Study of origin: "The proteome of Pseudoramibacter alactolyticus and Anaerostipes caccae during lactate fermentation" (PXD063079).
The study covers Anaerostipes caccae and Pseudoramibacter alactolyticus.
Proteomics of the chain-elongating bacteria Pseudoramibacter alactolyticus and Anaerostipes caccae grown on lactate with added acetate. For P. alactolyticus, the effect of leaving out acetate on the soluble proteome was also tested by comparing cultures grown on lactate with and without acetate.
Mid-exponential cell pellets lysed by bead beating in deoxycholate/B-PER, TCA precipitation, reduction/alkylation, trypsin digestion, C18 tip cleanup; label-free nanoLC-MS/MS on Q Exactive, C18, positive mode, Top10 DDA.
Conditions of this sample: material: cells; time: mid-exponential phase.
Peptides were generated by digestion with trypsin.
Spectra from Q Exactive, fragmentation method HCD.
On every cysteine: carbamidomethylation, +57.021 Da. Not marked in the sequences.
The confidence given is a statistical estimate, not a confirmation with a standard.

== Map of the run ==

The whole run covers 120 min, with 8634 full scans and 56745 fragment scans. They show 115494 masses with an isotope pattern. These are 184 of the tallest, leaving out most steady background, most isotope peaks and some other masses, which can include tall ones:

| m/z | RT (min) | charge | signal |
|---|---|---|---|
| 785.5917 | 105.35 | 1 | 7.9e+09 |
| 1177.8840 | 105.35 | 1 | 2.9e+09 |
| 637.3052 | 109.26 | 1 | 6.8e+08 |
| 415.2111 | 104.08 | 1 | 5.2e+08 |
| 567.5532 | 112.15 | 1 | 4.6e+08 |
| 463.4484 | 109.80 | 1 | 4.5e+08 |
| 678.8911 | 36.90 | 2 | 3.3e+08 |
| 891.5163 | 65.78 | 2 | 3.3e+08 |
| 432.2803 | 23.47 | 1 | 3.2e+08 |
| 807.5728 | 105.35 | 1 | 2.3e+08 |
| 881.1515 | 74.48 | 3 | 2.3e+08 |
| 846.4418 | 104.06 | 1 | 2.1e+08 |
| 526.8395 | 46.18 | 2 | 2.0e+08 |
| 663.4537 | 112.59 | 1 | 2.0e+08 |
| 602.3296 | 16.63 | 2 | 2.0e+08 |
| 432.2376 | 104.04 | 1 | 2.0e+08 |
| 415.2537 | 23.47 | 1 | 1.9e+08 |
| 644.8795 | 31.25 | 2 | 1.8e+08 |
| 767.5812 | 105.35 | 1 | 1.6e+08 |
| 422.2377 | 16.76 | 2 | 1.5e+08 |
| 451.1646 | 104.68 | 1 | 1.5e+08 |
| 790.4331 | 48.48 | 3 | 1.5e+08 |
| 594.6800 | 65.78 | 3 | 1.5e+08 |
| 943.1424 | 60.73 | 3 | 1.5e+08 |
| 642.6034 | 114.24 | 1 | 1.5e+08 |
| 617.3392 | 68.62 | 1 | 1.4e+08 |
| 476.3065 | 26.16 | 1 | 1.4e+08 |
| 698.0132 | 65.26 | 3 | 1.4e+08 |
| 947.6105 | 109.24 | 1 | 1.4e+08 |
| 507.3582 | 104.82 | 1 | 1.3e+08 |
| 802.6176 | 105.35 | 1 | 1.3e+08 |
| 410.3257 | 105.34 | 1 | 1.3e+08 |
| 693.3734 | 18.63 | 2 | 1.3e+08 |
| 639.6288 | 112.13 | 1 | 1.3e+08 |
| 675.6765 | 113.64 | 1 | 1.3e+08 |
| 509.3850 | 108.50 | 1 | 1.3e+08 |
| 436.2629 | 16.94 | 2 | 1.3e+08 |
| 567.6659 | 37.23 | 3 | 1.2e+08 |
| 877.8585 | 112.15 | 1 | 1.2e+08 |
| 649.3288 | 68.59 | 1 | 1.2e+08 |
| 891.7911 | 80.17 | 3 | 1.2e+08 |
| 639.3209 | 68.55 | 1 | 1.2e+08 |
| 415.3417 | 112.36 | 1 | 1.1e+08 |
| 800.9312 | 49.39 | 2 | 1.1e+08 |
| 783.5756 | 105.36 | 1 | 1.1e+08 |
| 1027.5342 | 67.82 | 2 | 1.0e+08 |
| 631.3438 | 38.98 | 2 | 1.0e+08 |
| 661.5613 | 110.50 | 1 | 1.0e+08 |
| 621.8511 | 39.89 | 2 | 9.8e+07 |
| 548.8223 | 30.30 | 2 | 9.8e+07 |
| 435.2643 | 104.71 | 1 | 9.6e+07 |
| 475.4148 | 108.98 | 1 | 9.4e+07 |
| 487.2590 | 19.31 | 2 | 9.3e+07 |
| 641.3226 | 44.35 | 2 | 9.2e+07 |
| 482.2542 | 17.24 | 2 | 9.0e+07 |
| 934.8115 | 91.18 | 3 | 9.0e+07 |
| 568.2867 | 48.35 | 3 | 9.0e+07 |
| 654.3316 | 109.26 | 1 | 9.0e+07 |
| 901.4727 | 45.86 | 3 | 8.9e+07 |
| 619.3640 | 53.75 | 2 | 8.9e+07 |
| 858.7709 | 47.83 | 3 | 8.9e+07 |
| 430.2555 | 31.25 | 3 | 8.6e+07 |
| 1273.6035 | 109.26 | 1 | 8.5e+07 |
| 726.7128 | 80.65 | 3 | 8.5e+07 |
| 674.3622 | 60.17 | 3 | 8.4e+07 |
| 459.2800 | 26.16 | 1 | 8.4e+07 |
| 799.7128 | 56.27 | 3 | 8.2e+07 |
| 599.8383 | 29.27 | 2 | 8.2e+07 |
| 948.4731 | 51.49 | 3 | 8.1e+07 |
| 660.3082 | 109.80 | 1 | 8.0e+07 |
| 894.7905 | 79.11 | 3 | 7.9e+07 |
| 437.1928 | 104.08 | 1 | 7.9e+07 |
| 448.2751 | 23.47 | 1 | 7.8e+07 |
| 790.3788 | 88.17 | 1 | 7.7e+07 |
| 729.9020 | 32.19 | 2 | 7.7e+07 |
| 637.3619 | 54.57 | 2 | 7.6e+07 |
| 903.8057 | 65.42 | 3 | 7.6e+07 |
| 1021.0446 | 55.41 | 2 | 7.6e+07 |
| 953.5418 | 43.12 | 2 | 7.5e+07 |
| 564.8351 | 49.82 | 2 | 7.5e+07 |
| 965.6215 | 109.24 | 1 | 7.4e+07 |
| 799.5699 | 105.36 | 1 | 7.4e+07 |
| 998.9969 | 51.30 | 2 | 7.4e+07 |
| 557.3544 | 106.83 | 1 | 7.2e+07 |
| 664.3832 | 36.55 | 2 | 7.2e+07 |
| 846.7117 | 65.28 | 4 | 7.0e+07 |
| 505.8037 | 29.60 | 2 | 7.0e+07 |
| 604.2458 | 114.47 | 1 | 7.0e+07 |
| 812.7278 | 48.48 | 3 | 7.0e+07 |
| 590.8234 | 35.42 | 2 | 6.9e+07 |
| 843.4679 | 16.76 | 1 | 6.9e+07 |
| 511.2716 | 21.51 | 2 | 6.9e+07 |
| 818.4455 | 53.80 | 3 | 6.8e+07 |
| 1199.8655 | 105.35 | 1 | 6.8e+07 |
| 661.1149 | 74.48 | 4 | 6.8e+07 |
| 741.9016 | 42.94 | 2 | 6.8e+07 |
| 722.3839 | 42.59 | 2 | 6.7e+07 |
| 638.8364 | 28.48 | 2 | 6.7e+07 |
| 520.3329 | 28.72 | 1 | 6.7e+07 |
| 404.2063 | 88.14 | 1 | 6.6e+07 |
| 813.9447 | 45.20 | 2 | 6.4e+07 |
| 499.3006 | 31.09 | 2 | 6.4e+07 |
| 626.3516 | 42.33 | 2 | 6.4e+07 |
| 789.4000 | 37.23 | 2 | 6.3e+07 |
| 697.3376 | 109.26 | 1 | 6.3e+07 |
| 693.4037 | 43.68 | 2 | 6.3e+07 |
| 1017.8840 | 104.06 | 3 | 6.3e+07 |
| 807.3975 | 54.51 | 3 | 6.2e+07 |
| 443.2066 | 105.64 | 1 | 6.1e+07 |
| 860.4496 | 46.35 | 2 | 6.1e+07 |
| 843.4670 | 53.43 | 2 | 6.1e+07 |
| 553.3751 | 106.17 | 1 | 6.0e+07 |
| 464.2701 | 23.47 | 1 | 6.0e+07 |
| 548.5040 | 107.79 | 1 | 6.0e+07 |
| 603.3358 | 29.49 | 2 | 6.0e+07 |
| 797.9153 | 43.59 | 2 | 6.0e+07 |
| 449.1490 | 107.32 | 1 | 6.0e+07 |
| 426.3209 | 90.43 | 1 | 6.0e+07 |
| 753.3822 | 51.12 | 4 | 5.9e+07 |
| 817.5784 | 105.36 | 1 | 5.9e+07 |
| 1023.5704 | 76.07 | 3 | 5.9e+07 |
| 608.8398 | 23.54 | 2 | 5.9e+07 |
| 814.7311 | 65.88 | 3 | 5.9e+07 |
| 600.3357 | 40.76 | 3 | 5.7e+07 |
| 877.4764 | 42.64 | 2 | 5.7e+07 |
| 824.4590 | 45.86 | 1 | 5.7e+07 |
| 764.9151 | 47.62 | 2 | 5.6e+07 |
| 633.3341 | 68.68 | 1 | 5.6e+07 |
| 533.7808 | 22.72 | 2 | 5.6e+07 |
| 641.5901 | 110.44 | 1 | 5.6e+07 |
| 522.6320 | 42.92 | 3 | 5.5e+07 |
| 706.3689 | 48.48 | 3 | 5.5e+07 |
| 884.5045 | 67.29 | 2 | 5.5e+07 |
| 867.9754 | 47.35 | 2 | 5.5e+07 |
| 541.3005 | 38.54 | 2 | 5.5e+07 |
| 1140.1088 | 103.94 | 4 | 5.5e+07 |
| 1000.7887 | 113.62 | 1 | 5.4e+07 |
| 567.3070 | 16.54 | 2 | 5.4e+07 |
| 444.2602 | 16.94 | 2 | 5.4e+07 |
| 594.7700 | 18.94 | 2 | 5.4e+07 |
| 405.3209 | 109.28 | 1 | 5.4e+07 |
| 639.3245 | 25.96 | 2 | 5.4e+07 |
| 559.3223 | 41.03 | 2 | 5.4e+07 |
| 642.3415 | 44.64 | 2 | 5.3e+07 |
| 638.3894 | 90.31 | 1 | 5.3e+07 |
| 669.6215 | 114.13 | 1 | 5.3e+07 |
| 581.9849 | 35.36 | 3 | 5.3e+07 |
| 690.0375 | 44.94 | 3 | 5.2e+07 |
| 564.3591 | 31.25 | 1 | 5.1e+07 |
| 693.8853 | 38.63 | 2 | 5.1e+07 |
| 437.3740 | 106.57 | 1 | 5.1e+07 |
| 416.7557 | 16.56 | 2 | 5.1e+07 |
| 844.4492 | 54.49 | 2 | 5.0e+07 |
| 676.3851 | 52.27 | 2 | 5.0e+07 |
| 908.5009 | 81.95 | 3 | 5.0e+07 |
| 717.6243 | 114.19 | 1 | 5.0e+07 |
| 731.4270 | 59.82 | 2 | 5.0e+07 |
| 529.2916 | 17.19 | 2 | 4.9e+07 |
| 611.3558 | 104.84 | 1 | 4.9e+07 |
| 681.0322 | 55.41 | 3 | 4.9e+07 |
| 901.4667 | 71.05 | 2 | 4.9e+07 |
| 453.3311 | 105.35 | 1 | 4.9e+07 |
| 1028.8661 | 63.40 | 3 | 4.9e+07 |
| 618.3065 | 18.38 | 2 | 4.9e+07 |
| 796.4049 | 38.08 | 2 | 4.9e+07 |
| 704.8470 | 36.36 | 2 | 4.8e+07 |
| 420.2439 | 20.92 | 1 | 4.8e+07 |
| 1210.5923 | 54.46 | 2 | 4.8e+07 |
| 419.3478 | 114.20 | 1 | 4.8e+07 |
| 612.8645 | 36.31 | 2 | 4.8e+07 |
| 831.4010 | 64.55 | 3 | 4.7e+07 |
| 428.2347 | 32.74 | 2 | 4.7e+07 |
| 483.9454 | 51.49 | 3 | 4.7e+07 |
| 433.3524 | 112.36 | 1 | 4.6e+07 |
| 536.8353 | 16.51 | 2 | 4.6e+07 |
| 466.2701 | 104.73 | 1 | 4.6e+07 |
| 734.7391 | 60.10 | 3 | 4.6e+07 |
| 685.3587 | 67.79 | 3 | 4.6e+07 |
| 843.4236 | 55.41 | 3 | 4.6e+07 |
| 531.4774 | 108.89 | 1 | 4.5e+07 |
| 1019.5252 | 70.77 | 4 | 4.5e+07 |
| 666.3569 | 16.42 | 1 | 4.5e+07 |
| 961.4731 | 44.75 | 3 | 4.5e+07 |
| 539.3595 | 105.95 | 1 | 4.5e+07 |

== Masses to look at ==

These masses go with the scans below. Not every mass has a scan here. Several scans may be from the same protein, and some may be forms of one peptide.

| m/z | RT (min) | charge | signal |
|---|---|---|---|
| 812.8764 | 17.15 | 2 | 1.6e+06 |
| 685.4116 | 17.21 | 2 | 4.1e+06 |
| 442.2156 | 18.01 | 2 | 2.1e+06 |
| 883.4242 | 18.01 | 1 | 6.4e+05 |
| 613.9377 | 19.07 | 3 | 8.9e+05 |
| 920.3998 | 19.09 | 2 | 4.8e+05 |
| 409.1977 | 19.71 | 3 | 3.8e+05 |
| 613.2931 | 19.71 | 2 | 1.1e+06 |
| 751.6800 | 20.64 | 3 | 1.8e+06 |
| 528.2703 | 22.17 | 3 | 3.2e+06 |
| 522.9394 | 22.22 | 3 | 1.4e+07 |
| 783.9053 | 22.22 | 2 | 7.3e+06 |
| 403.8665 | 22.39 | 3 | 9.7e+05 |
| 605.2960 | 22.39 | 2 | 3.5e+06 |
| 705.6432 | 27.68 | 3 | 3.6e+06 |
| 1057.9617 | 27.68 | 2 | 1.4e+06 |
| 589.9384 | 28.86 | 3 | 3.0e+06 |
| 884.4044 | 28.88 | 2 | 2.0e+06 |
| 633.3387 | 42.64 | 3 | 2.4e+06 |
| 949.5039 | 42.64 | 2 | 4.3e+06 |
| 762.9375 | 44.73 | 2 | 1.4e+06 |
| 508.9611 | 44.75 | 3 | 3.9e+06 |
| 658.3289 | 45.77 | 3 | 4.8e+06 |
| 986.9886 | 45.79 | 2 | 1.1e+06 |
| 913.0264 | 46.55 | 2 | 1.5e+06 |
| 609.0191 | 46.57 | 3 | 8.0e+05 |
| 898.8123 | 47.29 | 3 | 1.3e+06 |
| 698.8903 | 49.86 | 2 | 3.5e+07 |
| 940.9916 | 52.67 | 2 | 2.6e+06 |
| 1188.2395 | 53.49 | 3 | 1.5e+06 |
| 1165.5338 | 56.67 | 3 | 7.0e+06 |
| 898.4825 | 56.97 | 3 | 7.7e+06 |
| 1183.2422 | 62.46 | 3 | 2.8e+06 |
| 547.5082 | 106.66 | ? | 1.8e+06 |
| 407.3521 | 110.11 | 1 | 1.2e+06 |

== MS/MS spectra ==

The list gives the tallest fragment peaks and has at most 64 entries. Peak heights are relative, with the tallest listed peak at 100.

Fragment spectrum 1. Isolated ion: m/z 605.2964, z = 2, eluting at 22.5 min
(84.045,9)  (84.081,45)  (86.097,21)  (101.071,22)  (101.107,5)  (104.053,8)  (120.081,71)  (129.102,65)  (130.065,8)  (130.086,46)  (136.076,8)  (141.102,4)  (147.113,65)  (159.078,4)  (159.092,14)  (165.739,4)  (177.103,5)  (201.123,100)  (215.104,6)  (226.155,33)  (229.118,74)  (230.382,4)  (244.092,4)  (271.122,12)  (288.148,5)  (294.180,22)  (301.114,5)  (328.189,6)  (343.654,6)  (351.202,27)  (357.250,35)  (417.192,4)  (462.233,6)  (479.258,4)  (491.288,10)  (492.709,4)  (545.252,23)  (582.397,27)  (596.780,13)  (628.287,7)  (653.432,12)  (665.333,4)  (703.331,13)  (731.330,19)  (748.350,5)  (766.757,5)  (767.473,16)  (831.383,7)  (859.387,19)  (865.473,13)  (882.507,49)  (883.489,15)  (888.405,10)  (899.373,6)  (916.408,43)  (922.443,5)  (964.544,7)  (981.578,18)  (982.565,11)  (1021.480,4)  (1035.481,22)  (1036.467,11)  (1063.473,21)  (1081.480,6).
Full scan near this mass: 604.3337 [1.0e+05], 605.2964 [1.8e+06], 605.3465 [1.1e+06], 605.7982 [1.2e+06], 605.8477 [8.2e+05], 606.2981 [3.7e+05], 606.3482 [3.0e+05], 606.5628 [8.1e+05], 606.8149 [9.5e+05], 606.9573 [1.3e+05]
Candidate: MREQWQGFK
ID confidence: almost certain, 99%
Also possible: none in contention
Peak identities: y1 147.113, y2 294.180, y3 351.202, y4 479.258, y5 665.333, y7 922.443, b2 288.148, b3 417.192, b4 545.252, b5 731.330, b6 859.387, b7 916.408, b8 1063.473, y1-H2O 129.102, y1-NH3 130.086, y4-NH3 462.233, b2-NH3 271.122, b7-NH3 899.373, a5 703.331, a8 1035.481, precursor-NH3++ 596.780, imm(E-H2O) 84.045, imm(K-NH3) 84.081, imm(Q) 101.071, imm(K) 101.107, imm(M) 104.053, imm(F) 120.081, imm(W) 159.092

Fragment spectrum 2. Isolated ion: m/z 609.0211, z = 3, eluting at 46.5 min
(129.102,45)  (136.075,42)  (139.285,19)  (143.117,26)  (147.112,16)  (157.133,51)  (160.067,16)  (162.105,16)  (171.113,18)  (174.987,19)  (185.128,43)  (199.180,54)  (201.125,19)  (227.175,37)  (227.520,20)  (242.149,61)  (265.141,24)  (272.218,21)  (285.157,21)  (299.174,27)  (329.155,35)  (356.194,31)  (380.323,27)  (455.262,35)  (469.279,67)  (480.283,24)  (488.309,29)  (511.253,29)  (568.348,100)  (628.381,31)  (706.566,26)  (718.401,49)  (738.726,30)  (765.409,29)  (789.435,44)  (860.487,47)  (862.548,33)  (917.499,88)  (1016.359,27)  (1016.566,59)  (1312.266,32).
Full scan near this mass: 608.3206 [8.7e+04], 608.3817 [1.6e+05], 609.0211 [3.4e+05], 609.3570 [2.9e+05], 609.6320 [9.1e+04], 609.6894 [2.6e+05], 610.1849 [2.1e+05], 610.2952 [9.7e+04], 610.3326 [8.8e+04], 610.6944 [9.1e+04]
Candidate: LAGGVAVIQVGAATEVELK
ID confidence: almost certain, 99%
Also possible: none in contention
Peak identities: y1 147.112, y4 488.309, y6 718.401, y7 789.435, y8 860.487, y9 917.499, y10 1016.566, b2 185.128, b3 242.149, b4 299.174, b6 469.279, b7 568.348, y1-H2O 129.102, a2 157.133, internal VA-CO 143.117, internal VA 171.113, internal QVG 285.157, internal QVGA 356.194

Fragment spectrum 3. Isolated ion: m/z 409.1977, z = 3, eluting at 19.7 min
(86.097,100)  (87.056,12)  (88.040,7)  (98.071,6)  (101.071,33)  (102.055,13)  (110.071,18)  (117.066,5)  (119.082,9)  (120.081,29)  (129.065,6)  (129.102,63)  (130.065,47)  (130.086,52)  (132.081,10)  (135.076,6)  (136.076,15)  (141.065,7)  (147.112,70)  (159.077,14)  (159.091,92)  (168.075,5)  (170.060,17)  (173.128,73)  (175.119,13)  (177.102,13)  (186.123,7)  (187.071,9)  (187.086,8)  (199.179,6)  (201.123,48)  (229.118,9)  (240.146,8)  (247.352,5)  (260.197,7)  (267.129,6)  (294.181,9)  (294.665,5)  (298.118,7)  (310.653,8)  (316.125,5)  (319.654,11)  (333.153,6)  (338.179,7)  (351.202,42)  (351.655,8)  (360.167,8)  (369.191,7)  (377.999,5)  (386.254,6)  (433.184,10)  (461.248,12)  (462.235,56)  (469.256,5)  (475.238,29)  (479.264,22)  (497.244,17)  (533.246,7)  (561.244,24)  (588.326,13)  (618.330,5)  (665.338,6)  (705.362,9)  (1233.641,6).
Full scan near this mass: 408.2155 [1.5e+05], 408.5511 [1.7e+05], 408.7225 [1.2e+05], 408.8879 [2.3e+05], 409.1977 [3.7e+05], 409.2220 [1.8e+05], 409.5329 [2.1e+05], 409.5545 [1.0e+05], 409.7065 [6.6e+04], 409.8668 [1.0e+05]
Compared with scan 1, this peptide measures about 15.99 Da heavier. Shared peaks include that scan's y1, y2, y3, y4 and y5. Shifted by that mass: scan 1's b3 to 433.184, b4 to 561.244.
Candidate: M(ox)REQWQGFK
ID confidence: almost certain, 99%
Also possible: none in contention
Peak identities: y1 147.112, y2 294.181, y3 351.202, y4 479.264, y5 665.338, b3 433.184, b4 561.244, y1-H2O 129.102, y1-NH3 130.086, y4-H2O 461.248, y4-NH3 462.235, b2-CH4SO 240.146, b4-CH4SO 497.244, a4 533.246, internal QGF 333.153, imm(Q) 101.071, imm(E) 102.055, imm(F) 120.081, imm(W) 159.091

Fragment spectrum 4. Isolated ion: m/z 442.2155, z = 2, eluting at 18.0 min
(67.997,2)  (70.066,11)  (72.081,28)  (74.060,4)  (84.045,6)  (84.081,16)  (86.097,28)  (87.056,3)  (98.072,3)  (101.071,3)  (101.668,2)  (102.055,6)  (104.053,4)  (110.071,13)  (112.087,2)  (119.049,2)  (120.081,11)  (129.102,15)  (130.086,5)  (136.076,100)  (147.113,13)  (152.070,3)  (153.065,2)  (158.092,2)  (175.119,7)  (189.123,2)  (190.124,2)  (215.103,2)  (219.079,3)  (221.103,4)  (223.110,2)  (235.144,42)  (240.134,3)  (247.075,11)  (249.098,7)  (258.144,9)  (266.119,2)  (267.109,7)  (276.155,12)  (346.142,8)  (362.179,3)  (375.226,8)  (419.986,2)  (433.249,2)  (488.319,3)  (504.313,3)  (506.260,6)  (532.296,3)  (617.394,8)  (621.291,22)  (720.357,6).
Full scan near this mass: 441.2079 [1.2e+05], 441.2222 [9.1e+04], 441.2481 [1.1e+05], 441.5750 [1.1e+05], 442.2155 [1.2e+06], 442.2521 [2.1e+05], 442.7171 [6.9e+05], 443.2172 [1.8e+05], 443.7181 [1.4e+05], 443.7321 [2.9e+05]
Candidate: YVDMVEK
ID confidence: almost certain, 99%
Also possible: none in contention
Peak identities: y1 147.113, y2 276.155, y3 375.226, y4 506.260, y5 621.291, y6 720.357, y1-H2O 129.102, y1-NH3 130.086, y2-H2O 258.144, a2 235.144, internal VD 215.103, internal DM-CO 219.079, internal DM 247.075, internal VDM 346.142, imm(V) 72.081, imm(E-H2O) 84.045, imm(K-NH3) 84.081, imm(E) 102.055, imm(M) 104.053, imm(Y) 136.076

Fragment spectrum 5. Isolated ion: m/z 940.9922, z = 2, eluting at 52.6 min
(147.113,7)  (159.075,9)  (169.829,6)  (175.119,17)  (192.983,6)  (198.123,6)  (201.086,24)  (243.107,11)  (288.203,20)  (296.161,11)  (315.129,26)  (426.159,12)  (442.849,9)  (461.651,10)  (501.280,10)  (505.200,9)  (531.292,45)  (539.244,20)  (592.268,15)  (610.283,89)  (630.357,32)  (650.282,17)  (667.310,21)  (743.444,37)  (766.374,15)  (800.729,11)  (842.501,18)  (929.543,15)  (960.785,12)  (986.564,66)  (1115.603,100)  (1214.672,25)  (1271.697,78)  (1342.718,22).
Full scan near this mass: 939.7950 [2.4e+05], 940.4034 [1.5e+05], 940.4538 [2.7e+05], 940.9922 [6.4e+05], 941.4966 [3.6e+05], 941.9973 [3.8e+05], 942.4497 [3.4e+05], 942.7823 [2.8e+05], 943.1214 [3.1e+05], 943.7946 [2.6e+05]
Candidate: (pyro)-QIAENAGVEGSVIVNELR
ID confidence: almost certain, 99%
Also possible: none in contention
Peak identities: y1 175.119, y2 288.203, y4 531.292, y5 630.357, y6 743.444, y8 929.543, y9 986.564, y10 1115.603, y11 1214.672, y12 1271.697, b3 296.161, b5 539.244, b6 610.283, b7 667.310, b8 766.374, b6-H2O 592.268, b7-NH3 650.282, internal AE 201.086, internal NAG 243.107, internal AEN 315.129

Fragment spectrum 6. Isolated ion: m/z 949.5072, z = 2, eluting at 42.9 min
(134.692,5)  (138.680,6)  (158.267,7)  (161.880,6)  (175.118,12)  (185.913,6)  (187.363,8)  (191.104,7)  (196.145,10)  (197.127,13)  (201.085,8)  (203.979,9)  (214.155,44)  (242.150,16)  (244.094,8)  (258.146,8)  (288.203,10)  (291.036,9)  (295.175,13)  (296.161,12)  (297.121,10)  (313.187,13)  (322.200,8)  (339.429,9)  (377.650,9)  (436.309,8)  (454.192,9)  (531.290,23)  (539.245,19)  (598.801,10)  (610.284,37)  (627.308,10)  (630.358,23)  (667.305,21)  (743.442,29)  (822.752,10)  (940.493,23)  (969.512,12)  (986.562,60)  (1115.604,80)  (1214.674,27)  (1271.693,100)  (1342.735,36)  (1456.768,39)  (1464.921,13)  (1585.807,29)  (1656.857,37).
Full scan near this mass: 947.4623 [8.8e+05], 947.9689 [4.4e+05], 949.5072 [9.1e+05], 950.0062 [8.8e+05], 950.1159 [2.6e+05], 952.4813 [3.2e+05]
Relative to scan 5, the neutral mass is about 17.03 Da heavier. Recurring here: that scan's y2, y4, y5, y6, y9, y10, y11 and y12. Shifted by that mass: that scan's b3 to 313.187, b6 to 627.308.
Candidate: QIAENAGVEGSVIVNELR
ID confidence: almost certain, 99%
Also possible: none in contention
Peak identities: y1 175.118, y2 288.203, y4 531.290, y5 630.358, y6 743.442, y9 986.562, y10 1115.604, y11 1214.674, y12 1271.693, y13 1342.735, y14 1456.768, y15 1585.807, y16 1656.857, b2 242.150, b3 313.187, b6 627.308, b3-H2O 295.175, b3-NH3 296.161, b5-NH3 539.245, b6-NH3 610.284, b7-NH3 667.305, a2 214.155, precursor-H2O++ 940.493, internal AE 201.085, internal EN 244.094

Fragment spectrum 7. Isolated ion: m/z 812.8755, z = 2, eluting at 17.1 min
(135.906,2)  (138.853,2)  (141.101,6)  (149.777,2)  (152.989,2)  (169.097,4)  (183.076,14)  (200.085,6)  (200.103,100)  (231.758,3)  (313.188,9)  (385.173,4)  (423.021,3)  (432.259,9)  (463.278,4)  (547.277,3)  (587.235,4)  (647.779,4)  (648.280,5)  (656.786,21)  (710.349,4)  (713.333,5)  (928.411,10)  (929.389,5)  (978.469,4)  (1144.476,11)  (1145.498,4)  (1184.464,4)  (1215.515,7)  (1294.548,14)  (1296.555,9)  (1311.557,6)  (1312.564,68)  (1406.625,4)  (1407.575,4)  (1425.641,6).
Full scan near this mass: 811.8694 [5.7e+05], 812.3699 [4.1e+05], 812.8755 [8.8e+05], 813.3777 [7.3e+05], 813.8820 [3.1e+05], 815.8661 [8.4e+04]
Candidate: none found

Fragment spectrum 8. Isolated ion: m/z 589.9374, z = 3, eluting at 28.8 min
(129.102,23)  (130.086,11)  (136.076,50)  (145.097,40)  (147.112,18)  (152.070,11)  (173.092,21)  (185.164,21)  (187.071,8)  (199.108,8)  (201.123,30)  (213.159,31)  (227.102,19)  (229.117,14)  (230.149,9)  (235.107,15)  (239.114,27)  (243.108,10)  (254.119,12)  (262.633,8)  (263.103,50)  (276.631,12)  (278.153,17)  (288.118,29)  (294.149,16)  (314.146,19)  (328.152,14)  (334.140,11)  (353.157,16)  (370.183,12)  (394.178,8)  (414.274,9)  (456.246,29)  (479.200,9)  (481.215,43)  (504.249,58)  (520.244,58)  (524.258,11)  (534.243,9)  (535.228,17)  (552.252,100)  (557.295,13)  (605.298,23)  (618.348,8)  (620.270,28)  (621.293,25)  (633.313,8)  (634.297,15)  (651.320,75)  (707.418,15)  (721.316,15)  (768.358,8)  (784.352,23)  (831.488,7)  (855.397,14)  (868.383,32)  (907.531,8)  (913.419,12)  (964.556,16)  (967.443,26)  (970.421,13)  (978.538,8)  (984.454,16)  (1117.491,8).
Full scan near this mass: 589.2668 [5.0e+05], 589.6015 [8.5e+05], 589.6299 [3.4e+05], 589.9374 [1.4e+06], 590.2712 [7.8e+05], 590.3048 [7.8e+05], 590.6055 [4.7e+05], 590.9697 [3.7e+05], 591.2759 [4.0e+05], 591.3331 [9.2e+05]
Candidate: THNQAVFDAYTPEM(ox)K
ID confidence: almost certain, 99%
Also possible: none in contention
Peak identities: y1 147.112, y2 294.149, y4 520.244, y5 621.293, y6 784.352, y7 855.397, y8 970.421, y9 1117.491, b2 239.114, b3 353.157, b4 481.215, b5 552.252, b5++ 276.631, b6 651.320, b8 913.419, b9 984.454, y1-H2O 129.102, y1-NH3 130.086, y2-CH4SO 230.149, y4-CH4SO 456.246, y5-CH4SO 557.295, b5-H2O 534.243, b5-NH3 535.228, b6-H2O 633.313, b6-NH3 634.297, a5 524.258, internal DA 187.071, internal TP 199.108, internal PE 227.102, internal AY 235.107, internal NQ 243.108, internal FD 263.103, internal NQA 314.146, internal TPE 328.152, internal FDA 334.140, imm(Y) 136.076

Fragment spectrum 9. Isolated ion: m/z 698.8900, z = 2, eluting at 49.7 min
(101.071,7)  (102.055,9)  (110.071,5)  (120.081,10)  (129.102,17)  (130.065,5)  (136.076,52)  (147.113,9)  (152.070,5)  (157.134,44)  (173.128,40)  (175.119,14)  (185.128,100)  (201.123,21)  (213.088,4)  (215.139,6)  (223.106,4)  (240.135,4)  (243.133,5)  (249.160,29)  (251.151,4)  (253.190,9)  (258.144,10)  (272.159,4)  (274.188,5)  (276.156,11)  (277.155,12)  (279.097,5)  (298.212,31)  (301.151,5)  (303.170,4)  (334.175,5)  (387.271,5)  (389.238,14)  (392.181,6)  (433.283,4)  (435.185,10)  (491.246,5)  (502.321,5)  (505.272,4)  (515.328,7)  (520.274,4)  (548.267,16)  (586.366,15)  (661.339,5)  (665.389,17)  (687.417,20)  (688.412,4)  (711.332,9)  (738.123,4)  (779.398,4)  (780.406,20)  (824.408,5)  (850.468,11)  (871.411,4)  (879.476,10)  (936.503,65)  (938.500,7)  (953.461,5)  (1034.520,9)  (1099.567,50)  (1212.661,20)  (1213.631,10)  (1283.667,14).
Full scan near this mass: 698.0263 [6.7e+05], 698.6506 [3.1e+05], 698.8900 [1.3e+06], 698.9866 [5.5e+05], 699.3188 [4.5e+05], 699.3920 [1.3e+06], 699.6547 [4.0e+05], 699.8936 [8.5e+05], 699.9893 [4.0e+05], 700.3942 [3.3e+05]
Candidate: IALYGVDYLIEK
ID confidence: almost certain, 99%
Also possible: none in contention
Peak identities: y1 147.113, y2 276.156, y3 389.238, y4 502.321, y5 665.389, y6 780.406, y7 879.476, y8 936.503, y9 1099.567, y10 1212.661, y11 1283.667, b2 185.128, b3 298.212, y1-H2O 129.102, y2-H2O 258.144, a2 157.134, internal IE-CO 215.139, internal IE 243.133, internal LY-CO 249.160, internal LY 277.155, internal DY 279.097, internal LYG 334.175, internal DYL 392.181, internal YGVD 435.185, internal VDYL 491.246, imm(E) 102.055, imm(Y) 136.076

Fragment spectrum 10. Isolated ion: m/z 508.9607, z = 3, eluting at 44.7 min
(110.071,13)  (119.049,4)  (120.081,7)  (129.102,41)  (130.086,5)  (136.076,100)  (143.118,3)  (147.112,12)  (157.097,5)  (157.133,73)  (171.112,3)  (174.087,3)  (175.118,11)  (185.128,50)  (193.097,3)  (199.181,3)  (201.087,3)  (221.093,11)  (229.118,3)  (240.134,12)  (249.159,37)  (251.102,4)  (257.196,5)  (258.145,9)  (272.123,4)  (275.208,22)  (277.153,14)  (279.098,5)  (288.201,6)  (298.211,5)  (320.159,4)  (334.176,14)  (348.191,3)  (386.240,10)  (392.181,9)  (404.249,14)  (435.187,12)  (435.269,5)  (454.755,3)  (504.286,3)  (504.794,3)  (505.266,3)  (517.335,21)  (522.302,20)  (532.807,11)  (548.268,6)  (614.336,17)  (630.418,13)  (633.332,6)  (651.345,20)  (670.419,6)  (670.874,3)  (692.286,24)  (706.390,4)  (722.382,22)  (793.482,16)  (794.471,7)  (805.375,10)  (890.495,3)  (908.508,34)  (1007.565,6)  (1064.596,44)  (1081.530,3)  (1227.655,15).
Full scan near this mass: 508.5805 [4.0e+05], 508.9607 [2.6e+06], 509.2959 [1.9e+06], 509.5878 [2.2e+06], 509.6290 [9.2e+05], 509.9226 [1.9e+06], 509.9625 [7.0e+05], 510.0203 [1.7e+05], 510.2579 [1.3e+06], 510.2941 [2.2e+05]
Against scan 9, the neutral mass is about 128.09 Da heavier. Shared peaks include scan 9's b2, b3 and y1. Moved by the same mass: that scan's y2 to 404.249 (y3 here), y3 to 517.335 (y4 here), y4 to 630.418 (y5 here), y5 to 793.482 (y6 here), y6 to 908.508 (y7 here).
Candidate: IALYGVDYLIEKK
ID confidence: almost certain, 99%
Also possible: none in contention
Peak identities: y1 147.112, y2 275.208, y3 404.249, y4 517.335, y5 630.418, y6 793.482, y7 908.508, y7++ 454.755, y8 1007.565, y8++ 504.286, y9 1064.596, y9++ 532.807, y10 1227.655, y10++ 614.336, y11++ 670.874, y12++ 706.390, b2 185.128, b3 298.211, y1-H2O 129.102, y1-NH3 130.086, y2-H2O 257.196, y3-H2O 386.240, y7-H2O 890.495, a2 157.133, internal GV 157.097, internal YG-CO 193.097, internal YG 221.093, internal EK-H2O 240.134, internal LY-CO 249.159, internal DY-CO 251.102, internal EK 258.145, internal GVD 272.123, internal LY 277.153, internal DY 279.098, internal YGV 320.159, internal LYG 334.176, internal ALY 348.191, internal DYL 392.181, internal YGVD 435.187, internal DYLI 505.266, imm(Y) 136.076

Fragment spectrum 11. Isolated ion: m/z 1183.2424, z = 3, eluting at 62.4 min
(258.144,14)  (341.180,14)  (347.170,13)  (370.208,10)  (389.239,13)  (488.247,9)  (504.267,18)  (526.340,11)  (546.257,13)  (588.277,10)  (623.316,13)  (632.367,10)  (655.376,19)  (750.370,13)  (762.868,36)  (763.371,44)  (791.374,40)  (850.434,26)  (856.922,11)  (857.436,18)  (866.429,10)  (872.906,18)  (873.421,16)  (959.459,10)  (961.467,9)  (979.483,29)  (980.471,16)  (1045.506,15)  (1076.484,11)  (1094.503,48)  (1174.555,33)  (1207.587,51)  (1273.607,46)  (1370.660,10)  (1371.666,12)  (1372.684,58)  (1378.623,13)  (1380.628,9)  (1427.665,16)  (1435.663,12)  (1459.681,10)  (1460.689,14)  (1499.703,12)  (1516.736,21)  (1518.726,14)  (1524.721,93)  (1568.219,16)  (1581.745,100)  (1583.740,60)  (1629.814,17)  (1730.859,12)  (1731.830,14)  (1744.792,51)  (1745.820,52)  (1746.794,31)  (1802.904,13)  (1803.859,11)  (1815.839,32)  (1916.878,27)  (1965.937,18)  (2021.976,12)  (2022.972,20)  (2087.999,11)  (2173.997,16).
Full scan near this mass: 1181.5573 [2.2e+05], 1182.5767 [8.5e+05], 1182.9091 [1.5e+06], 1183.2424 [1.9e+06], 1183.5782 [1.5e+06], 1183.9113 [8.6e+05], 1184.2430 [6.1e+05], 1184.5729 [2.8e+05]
Candidate: AKGGVLECETEVVSGLTAYGPGYIDESMKDLEK isolated at M+2
ID confidence: almost certain, 99%
Also possible: none in contention
Peak identities: y3 389.239, y4 504.267, y5 632.367, y7 850.434, y8 979.483, y9 1094.503, y10 1207.587, y11 1370.660, y12 1427.665, y13 1524.721, y13++ 762.868, y14 1581.745, y14++ 791.374, y15 1744.792, y15++ 872.906, y16 1815.839, y17 1916.878, y20 2173.997, b6 526.340, b7 655.376, b10 1045.506, b11 1174.555, b12 1273.607, b13 1372.684, b14 1459.681, b15 1516.736, b16 1629.814, b17 1730.859, b20 2021.976, y2-H2O 258.144, y8-H2O 961.467, y9-H2O 1076.484, b15-NH3 1499.703, b15-NH3++ 750.370, b17-H2O++ 856.922, b17-NH3++ 857.436, internal PGYID 546.257, y13++ M+1 763.371, y11 M+1 1371.666, b14 M+1 1460.689, b20 M+1 2022.972

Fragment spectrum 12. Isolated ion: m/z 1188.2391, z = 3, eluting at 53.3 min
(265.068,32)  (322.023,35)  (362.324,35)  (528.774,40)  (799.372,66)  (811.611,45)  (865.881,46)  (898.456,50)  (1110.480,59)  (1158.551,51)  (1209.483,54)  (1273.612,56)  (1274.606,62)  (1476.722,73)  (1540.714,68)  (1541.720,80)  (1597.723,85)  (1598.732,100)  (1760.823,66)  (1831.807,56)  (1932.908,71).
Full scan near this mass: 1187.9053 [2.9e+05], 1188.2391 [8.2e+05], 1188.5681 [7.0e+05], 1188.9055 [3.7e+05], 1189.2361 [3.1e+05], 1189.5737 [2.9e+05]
Candidate: AKGGVLECETEVVSGLTAYGPGYIDESM(ox)KDLEK isolated at M+1
ID confidence: about even, 45%
Also possible: AKGGVLECETEVVSGLTAYGP(ox)GYIDESMKDLEK isolated at M+1 [less likely, 15%]; another sequence or form [about even, 40%]
Peak identities, taking the likeliest candidate: y9 1110.480, y13 1540.714, y14 1597.723, y14++ 799.372, y15 1760.823, y16 1831.807, y17 1932.908, b12 1273.612, y13-CH4SO 1476.722, b12 M+1 1274.606, y13 M+1 1541.720, y14 M+1 1598.732

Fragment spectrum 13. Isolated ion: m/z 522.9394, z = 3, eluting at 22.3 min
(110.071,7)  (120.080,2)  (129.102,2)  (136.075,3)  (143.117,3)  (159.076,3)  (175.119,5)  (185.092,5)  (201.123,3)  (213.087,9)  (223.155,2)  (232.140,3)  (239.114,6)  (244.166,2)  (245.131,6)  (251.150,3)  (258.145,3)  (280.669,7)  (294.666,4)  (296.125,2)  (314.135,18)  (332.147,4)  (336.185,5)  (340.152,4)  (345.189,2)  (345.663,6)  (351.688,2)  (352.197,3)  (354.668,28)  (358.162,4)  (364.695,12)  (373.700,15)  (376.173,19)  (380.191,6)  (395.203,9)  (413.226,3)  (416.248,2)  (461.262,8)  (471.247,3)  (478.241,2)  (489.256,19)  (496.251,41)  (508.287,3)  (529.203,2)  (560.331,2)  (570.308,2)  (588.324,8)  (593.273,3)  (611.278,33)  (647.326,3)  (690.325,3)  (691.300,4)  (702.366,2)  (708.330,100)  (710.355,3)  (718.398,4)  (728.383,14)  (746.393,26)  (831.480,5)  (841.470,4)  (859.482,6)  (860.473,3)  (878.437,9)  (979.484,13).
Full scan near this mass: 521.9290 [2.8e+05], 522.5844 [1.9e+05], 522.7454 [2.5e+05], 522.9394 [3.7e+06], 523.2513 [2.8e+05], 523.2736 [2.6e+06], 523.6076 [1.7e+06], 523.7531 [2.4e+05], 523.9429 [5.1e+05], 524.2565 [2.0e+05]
Candidate: HTHIVTGLPDTYGR
ID confidence: almost certain, 99%
Also possible: none in contention
Peak identities: y1 175.119, y2 232.140, y3 395.203, y4 496.251, y5 611.278, y6 708.330, y6++ 354.668, y8 878.437, y9 979.484, b2 239.114, b3 376.173, b4 489.256, b4++ 245.131, b5 588.324, b5++ 294.666, b6++ 345.189, b7 746.393, b7++ 373.700, b8 859.482, y4-H2O 478.241, y5-H2O 593.273, y6-H2O 690.325, y6-NH3 691.300, y6-H2O++ 345.663, b3-H2O 358.162, b4-H2O 471.247, b5-H2O 570.308, b6-H2O++ 336.185, b7-H2O 728.383, b7-H2O++ 364.695, b8-H2O 841.470, a4 461.262, a5 560.331, a7 718.398, a8 831.480, internal TG 159.076, internal PD-CO 185.092, internal VT 201.123, internal PD 213.087, internal HI-CO 223.155, internal HI 251.150, internal VTG 258.145, internal PDT-H2O 296.125, internal PDT 314.135, internal THI 352.197, imm(H) 110.071, imm(Y) 136.075

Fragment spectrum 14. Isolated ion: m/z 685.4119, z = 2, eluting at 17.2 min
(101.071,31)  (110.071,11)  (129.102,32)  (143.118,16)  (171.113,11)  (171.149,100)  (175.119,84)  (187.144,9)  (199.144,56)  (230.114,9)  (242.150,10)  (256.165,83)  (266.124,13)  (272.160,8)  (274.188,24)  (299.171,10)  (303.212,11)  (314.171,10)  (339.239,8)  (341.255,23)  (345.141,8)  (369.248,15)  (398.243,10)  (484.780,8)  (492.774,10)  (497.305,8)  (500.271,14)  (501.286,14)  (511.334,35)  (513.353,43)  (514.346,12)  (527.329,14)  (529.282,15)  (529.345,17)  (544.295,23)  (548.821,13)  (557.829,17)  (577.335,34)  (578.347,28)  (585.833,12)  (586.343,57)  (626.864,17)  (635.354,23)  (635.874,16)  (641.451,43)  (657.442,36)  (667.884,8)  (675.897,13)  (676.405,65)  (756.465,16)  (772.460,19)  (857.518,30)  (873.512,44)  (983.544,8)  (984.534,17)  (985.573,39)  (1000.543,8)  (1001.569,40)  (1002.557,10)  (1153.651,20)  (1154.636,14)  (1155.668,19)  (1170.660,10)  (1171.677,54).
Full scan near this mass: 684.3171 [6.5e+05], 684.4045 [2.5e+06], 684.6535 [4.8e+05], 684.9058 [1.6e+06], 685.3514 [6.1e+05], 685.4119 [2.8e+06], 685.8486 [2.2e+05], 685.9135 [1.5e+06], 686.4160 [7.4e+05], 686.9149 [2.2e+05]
Candidate: VVGLQTDKP(ox)LKR
ID confidence: more likely than not, 70%
Also possible: another sequence or form [less likely, 30%]
Peak identities: y1 175.119, y2 303.212, y4 529.345, y5 657.442, y6 772.460, y7 873.512, y8 1001.569, y8++ 501.286, y9++ 557.829, y10 1171.677, y10++ 586.343, y11++ 635.874, b2 199.144, b3 256.165, b4 369.248, b5 497.305, y4-H2O 511.334, y8-H2O 983.544, y8-NH3 984.534, y8-NH3++ 492.774, y9-H2O++ 548.821, y10-H2O 1153.651, y10-NH3 1154.636, y10-H2O++ 577.335, y11-H2O++ 626.864, a2 171.149, a4 341.255, precursor-H2O++ 676.405, internal GL-CO 143.118, internal GL 171.113, internal QT 230.114, internal LQ 242.150, internal GLQ 299.171, internal QTD 345.141, imm(Q) 101.071

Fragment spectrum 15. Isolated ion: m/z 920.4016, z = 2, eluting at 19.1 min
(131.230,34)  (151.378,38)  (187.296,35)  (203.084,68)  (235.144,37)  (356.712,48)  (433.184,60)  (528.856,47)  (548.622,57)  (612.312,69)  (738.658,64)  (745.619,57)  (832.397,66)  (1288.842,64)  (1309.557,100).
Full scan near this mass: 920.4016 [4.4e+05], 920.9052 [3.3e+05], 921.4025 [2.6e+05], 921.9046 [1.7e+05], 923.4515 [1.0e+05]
Candidate: MAEQAAENYGYHVNDK
ID confidence: highly likely, 90%
Also possible: none in contention
Peak identities: y5 612.312, y7 832.397, y11 1309.557, b2 203.084

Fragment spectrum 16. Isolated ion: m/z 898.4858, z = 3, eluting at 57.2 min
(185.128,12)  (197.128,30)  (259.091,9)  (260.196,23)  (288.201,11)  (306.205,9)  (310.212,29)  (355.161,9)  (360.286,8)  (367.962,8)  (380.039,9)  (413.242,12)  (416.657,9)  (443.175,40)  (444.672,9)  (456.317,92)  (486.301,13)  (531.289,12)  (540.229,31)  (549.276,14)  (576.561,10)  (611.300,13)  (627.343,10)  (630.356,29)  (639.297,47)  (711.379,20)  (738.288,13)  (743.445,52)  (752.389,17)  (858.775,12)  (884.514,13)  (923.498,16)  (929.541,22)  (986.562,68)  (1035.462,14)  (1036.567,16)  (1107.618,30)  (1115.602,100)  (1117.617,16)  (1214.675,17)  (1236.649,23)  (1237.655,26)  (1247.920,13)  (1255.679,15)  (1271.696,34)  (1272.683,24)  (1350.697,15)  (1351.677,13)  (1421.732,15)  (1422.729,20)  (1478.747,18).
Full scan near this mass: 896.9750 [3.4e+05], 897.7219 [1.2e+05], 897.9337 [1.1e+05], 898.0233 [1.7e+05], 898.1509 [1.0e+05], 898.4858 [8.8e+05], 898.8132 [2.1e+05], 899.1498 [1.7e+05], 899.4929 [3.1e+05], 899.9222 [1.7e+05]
Candidate: AIEEPVRQIAENAGVEGSVIVNELR isolated at M+1
ID confidence: almost certain, 99%
Also possible: none in contention
Peak identities: y2 288.201, y4 531.289, y5 630.356, y6 743.445, y8 929.541, y9 986.562, y10 1115.602, y11 1214.675, y12 1271.696, b2 185.128, b8 923.498, b9 1036.567, b10 1107.618, b11 1236.649, b12 1350.697, b13 1421.732, b13++ 711.379, b14 1478.747, y7-NH3++ 413.242, y12-H2O++ 627.343, internal PV 197.128, internal EE 259.091, b11 M+1 1237.655, b13 M+1 1422.729

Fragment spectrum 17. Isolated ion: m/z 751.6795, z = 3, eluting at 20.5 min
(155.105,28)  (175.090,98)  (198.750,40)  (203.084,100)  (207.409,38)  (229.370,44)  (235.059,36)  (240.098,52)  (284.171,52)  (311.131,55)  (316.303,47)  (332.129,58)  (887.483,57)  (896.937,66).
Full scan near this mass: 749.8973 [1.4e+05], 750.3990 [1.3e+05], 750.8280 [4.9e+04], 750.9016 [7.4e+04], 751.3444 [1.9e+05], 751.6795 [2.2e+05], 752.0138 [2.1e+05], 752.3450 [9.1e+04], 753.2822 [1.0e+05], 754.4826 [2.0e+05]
Candidate: MAEQAAENYGYHVNDKFHK isolated at M+1
ID confidence: highly likely, 90%
Also possible: none in contention
Peak identities: y2 284.171, y7 887.483, y15++ 896.937, b2 203.084, b3 332.129, a2 175.090

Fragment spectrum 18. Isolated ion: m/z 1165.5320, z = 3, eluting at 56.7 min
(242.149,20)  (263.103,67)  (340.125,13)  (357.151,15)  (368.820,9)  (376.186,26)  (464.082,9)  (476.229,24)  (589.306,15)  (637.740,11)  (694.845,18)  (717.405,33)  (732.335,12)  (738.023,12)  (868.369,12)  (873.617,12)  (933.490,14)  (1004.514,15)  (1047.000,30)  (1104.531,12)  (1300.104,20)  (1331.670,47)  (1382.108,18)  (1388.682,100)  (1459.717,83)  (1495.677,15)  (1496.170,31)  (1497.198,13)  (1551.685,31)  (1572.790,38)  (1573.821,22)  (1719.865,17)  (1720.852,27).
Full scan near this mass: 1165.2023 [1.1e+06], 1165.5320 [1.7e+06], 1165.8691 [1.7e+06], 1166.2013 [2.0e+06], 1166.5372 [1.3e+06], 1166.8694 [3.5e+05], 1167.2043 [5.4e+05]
Candidate: DFIQNNYTQYDGDEAFLAGPTEATDKLWDR isolated at M+1
ID confidence: highly likely, 95%
Also possible: none in contention
Peak identities: y3 476.229, y4 589.306, y5 717.405, y7 933.490, y8 1004.514, y11 1331.670, y12 1388.682, y12++ 694.845, y13 1459.717, y14 1572.790, y15 1719.865, y23++ 1300.104, y26++ 1495.677, b2 263.103, b3 376.186, b6 732.335, internal IQ 242.149, internal QNN 357.151, y26++ M+1 1496.170

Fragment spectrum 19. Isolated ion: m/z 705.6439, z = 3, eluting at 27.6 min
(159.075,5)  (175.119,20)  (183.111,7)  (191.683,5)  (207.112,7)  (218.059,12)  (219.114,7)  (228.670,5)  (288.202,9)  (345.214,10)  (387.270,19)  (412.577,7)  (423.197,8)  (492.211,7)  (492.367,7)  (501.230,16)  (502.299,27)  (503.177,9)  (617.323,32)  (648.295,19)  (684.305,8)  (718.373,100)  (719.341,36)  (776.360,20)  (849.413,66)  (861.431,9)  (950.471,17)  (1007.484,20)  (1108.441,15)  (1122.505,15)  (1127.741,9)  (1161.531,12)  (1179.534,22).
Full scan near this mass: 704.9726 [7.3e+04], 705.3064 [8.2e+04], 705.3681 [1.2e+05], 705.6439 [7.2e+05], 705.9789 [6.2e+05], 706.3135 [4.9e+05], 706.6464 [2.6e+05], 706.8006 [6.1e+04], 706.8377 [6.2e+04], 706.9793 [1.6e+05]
Candidate: KQEDFAGCGDGTMTDDVIR
ID confidence: almost certain, 99%
Also possible: none in contention
Peak identities: y1 175.119, y2 288.202, y3 387.270, y4 502.299, y5 617.323, y6 718.373, y7 849.413, y8 950.471, y9 1007.484, y10 1122.505, y11 1179.534, b4 501.230, b5 648.295, b6 719.341, b7 776.360, b10 1108.441, y11-H2O 1161.531, internal GT 159.075, internal GC 218.059, internal FA 219.114

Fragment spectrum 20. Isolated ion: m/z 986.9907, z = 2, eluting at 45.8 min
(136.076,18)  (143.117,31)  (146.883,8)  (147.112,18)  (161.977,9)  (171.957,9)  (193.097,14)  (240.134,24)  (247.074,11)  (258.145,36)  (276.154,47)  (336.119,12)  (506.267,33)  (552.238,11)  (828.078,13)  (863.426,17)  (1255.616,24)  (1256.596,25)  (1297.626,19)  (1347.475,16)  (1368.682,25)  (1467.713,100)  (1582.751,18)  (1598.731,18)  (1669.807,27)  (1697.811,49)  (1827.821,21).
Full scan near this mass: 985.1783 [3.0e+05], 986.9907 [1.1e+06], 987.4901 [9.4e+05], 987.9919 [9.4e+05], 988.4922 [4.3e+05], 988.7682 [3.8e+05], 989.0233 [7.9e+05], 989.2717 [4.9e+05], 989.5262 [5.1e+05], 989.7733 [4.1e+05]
Compared with scan 4, the neutral mass is about 1089.55 Da heavier. Recurring here: scan 4's y1, y2 and y4.
Candidate: GIGYDVLTDRYVDMVEK
ID confidence: highly likely, 90%
Also possible: none in contention
Peak identities: y1 147.112, y2 276.154, y4 506.267, y10 1255.616, y11 1368.682, y13 1582.751, b13 1467.713, b14 1598.731, b15 1697.811, y2-H2O 258.145, a2 143.117, internal DM 247.074, internal GYD 336.119, imm(Y) 136.076

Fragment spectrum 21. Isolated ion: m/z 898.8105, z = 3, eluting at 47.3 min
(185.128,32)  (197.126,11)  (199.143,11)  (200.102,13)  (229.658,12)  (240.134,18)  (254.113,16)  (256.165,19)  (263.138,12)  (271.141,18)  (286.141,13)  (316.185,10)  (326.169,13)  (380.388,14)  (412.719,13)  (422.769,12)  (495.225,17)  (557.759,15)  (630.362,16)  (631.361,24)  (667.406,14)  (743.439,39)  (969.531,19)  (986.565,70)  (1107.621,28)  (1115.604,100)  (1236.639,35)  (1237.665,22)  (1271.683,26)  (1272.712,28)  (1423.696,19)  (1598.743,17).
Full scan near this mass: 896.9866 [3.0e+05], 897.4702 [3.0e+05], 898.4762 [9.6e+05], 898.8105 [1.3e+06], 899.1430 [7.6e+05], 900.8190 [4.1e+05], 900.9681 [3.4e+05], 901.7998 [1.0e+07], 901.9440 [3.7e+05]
Candidate: AIEEPVRQIAEN(deam)AGVEGSVIVNELR isolated at M+1
ID confidence: more likely than not, 65%
Also possible: AIEEPVRQIAENAGVEGSVIVNELR isolated at M+2 [less likely, 25%]
Peak identities, taking the likeliest candidate: y5 630.362, y6 743.439, y9 986.565, y10 1115.604, y12 1271.683, b2 185.128, b10 1107.621, b11 1236.639, y9-NH3 969.531, internal PV 197.126, internal GVE 286.141, internal EPV 326.169, y5 M+1 631.361

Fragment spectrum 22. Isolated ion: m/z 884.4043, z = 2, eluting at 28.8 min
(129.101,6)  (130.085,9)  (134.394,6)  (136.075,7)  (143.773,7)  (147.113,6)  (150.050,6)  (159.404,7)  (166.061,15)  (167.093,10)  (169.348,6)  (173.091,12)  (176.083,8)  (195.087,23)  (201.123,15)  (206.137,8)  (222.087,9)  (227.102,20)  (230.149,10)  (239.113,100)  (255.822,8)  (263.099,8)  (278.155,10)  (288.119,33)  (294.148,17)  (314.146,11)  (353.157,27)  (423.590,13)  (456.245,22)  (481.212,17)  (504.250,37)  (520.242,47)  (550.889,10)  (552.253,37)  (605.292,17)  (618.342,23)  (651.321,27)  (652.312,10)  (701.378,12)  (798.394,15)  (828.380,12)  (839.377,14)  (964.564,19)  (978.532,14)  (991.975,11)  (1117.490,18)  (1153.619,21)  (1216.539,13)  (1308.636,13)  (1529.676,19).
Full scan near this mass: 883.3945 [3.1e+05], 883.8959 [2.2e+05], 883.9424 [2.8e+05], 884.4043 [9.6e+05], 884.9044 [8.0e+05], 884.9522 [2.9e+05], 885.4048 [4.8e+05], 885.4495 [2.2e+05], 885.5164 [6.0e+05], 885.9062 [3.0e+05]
The same neutral mass as scan 8, in a different charge state and at about the same time. Recurring here: that scan's b3, b4, b5, b6, y1, y2, y4 and y9.
Candidate: THNQAVFDAYTPEM(ox)K
ID confidence: almost certain, 99%
Also possible: none in contention
Peak identities: y1 147.113, y2 294.148, y4 520.242, y9 1117.490, y10 1216.539, y13 1529.676, b2 239.113, b3 353.157, b4 481.212, b5 552.253, b6 651.321, b7 798.394, y1-H2O 129.101, y1-NH3 130.085, y2-CH4SO 230.149, y4-CH4SO 456.245, internal PE 227.102, internal NQA 314.146, imm(Y) 136.075

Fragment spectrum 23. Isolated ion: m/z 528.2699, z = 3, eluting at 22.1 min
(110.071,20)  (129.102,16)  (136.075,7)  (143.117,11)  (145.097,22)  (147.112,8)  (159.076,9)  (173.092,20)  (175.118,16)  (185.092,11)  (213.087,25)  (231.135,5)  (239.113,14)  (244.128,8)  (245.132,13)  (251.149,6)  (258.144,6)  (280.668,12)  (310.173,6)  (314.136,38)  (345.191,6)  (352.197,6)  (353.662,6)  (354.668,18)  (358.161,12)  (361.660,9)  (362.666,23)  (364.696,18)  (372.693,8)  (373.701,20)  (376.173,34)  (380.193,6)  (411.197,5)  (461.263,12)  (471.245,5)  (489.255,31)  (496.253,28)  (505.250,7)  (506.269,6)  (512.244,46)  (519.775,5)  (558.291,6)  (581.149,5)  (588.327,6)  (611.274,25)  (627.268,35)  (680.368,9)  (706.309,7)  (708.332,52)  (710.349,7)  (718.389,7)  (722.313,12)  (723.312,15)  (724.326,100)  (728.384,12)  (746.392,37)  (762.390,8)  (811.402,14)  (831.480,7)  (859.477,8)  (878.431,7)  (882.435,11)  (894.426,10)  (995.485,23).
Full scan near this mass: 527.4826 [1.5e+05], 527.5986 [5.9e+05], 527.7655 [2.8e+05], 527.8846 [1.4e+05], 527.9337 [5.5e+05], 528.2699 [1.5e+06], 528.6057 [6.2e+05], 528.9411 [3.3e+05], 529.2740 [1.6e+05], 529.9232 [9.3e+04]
Candidate: not identified

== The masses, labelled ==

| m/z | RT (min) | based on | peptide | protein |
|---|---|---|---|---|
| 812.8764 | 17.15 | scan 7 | unlabelled | - |
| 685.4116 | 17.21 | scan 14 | VVGLQTDKP(ox)LKR (uncertain) | pflB, if the peptide is right |
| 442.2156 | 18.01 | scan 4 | YVDMVEK | groL |
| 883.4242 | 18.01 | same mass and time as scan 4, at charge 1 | YVDMVEK | groL |
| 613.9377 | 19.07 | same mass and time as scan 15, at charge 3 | MAEQAAENYGYHVNDK | pflB |
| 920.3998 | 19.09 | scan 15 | MAEQAAENYGYHVNDK | pflB |
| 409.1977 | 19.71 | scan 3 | M(ox)REQWQGFK | pflB |
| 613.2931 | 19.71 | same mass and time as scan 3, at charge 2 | M(ox)REQWQGFK | pflB |
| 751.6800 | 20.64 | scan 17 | MAEQAAENYGYHVNDKFHK isolated at M+1 | pflB |
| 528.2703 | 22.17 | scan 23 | unlabelled | - |
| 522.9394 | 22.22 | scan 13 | HTHIVTGLPDTYGR | pflB |
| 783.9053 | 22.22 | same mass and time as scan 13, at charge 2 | HTHIVTGLPDTYGR | pflB |
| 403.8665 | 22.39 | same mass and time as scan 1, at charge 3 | MREQWQGFK | pflB |
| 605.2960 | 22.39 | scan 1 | MREQWQGFK | pflB |
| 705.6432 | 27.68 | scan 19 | KQEDFAGCGDGTMTDDVIR | pflB |
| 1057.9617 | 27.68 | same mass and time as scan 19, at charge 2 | KQEDFAGCGDGTMTDDVIR | pflB |
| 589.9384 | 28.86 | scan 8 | THNQAVFDAYTPEM(ox)K | pflB |
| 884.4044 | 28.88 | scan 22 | THNQAVFDAYTPEM(ox)K | pflB |
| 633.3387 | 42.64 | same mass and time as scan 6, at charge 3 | QIAENAGVEGSVIVNELR | groL |
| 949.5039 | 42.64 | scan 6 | QIAENAGVEGSVIVNELR | groL |
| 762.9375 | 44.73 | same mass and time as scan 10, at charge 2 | IALYGVDYLIEKK | pflB |
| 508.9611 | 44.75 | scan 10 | IALYGVDYLIEKK | pflB |
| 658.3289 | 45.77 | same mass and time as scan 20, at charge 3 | GIGYDVLTDRYVDMVEK | groL |
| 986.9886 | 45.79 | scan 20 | GIGYDVLTDRYVDMVEK | groL |
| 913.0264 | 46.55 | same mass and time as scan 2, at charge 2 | LAGGVAVIQVGAATEVELK | groL |
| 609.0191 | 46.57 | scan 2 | LAGGVAVIQVGAATEVELK | groL |
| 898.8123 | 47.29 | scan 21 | AIEEPVRQIAEN(deam)AGVEGSVIVNELR isolated at M+1 (uncertain) | groL |
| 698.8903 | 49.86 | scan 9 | IALYGVDYLIEK | pflB |
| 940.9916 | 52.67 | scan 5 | (pyro)-QIAENAGVEGSVIVNELR | groL |
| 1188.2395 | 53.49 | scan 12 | AKGGVLECETEVVSGLTAYGPGYIDESM(ox)KDLEK isolated at M+1 (only a guess) | pflB, if the peptide is right |
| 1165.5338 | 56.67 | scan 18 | DFIQNNYTQYDGDEAFLAGPTEATDKLWDR isolated at M+1 | pflB |
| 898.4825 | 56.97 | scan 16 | AIEEPVRQIAENAGVEGSVIVNELR isolated at M+1 | groL |
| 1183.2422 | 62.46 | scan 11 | AKGGVLECETEVVSGLTAYGPGYIDESMKDLEK isolated at M+2 | pflB |
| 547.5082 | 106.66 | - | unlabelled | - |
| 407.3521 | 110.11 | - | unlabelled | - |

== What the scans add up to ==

- Scans 1, 3, 8, 9, 10, 11, 13, 15, 17, 18, 19 and 22: 10 peptides of Formate acetyltransferase (pflB, E6MHQ6). These scans cover residues 1-9, 21-50, 60-92, 114-132, 140-154, 158-171 and 181-211 of its 748 residues. Scans 12 and 14 may belong here too.
- Scans 2, 4, 5, 6, 16, 20 and 21: 5 peptides of Chaperonin GroEL (groL, E6MF26). These scans cover residues 370-388, 445-469 and 474-490 of its 542 residues.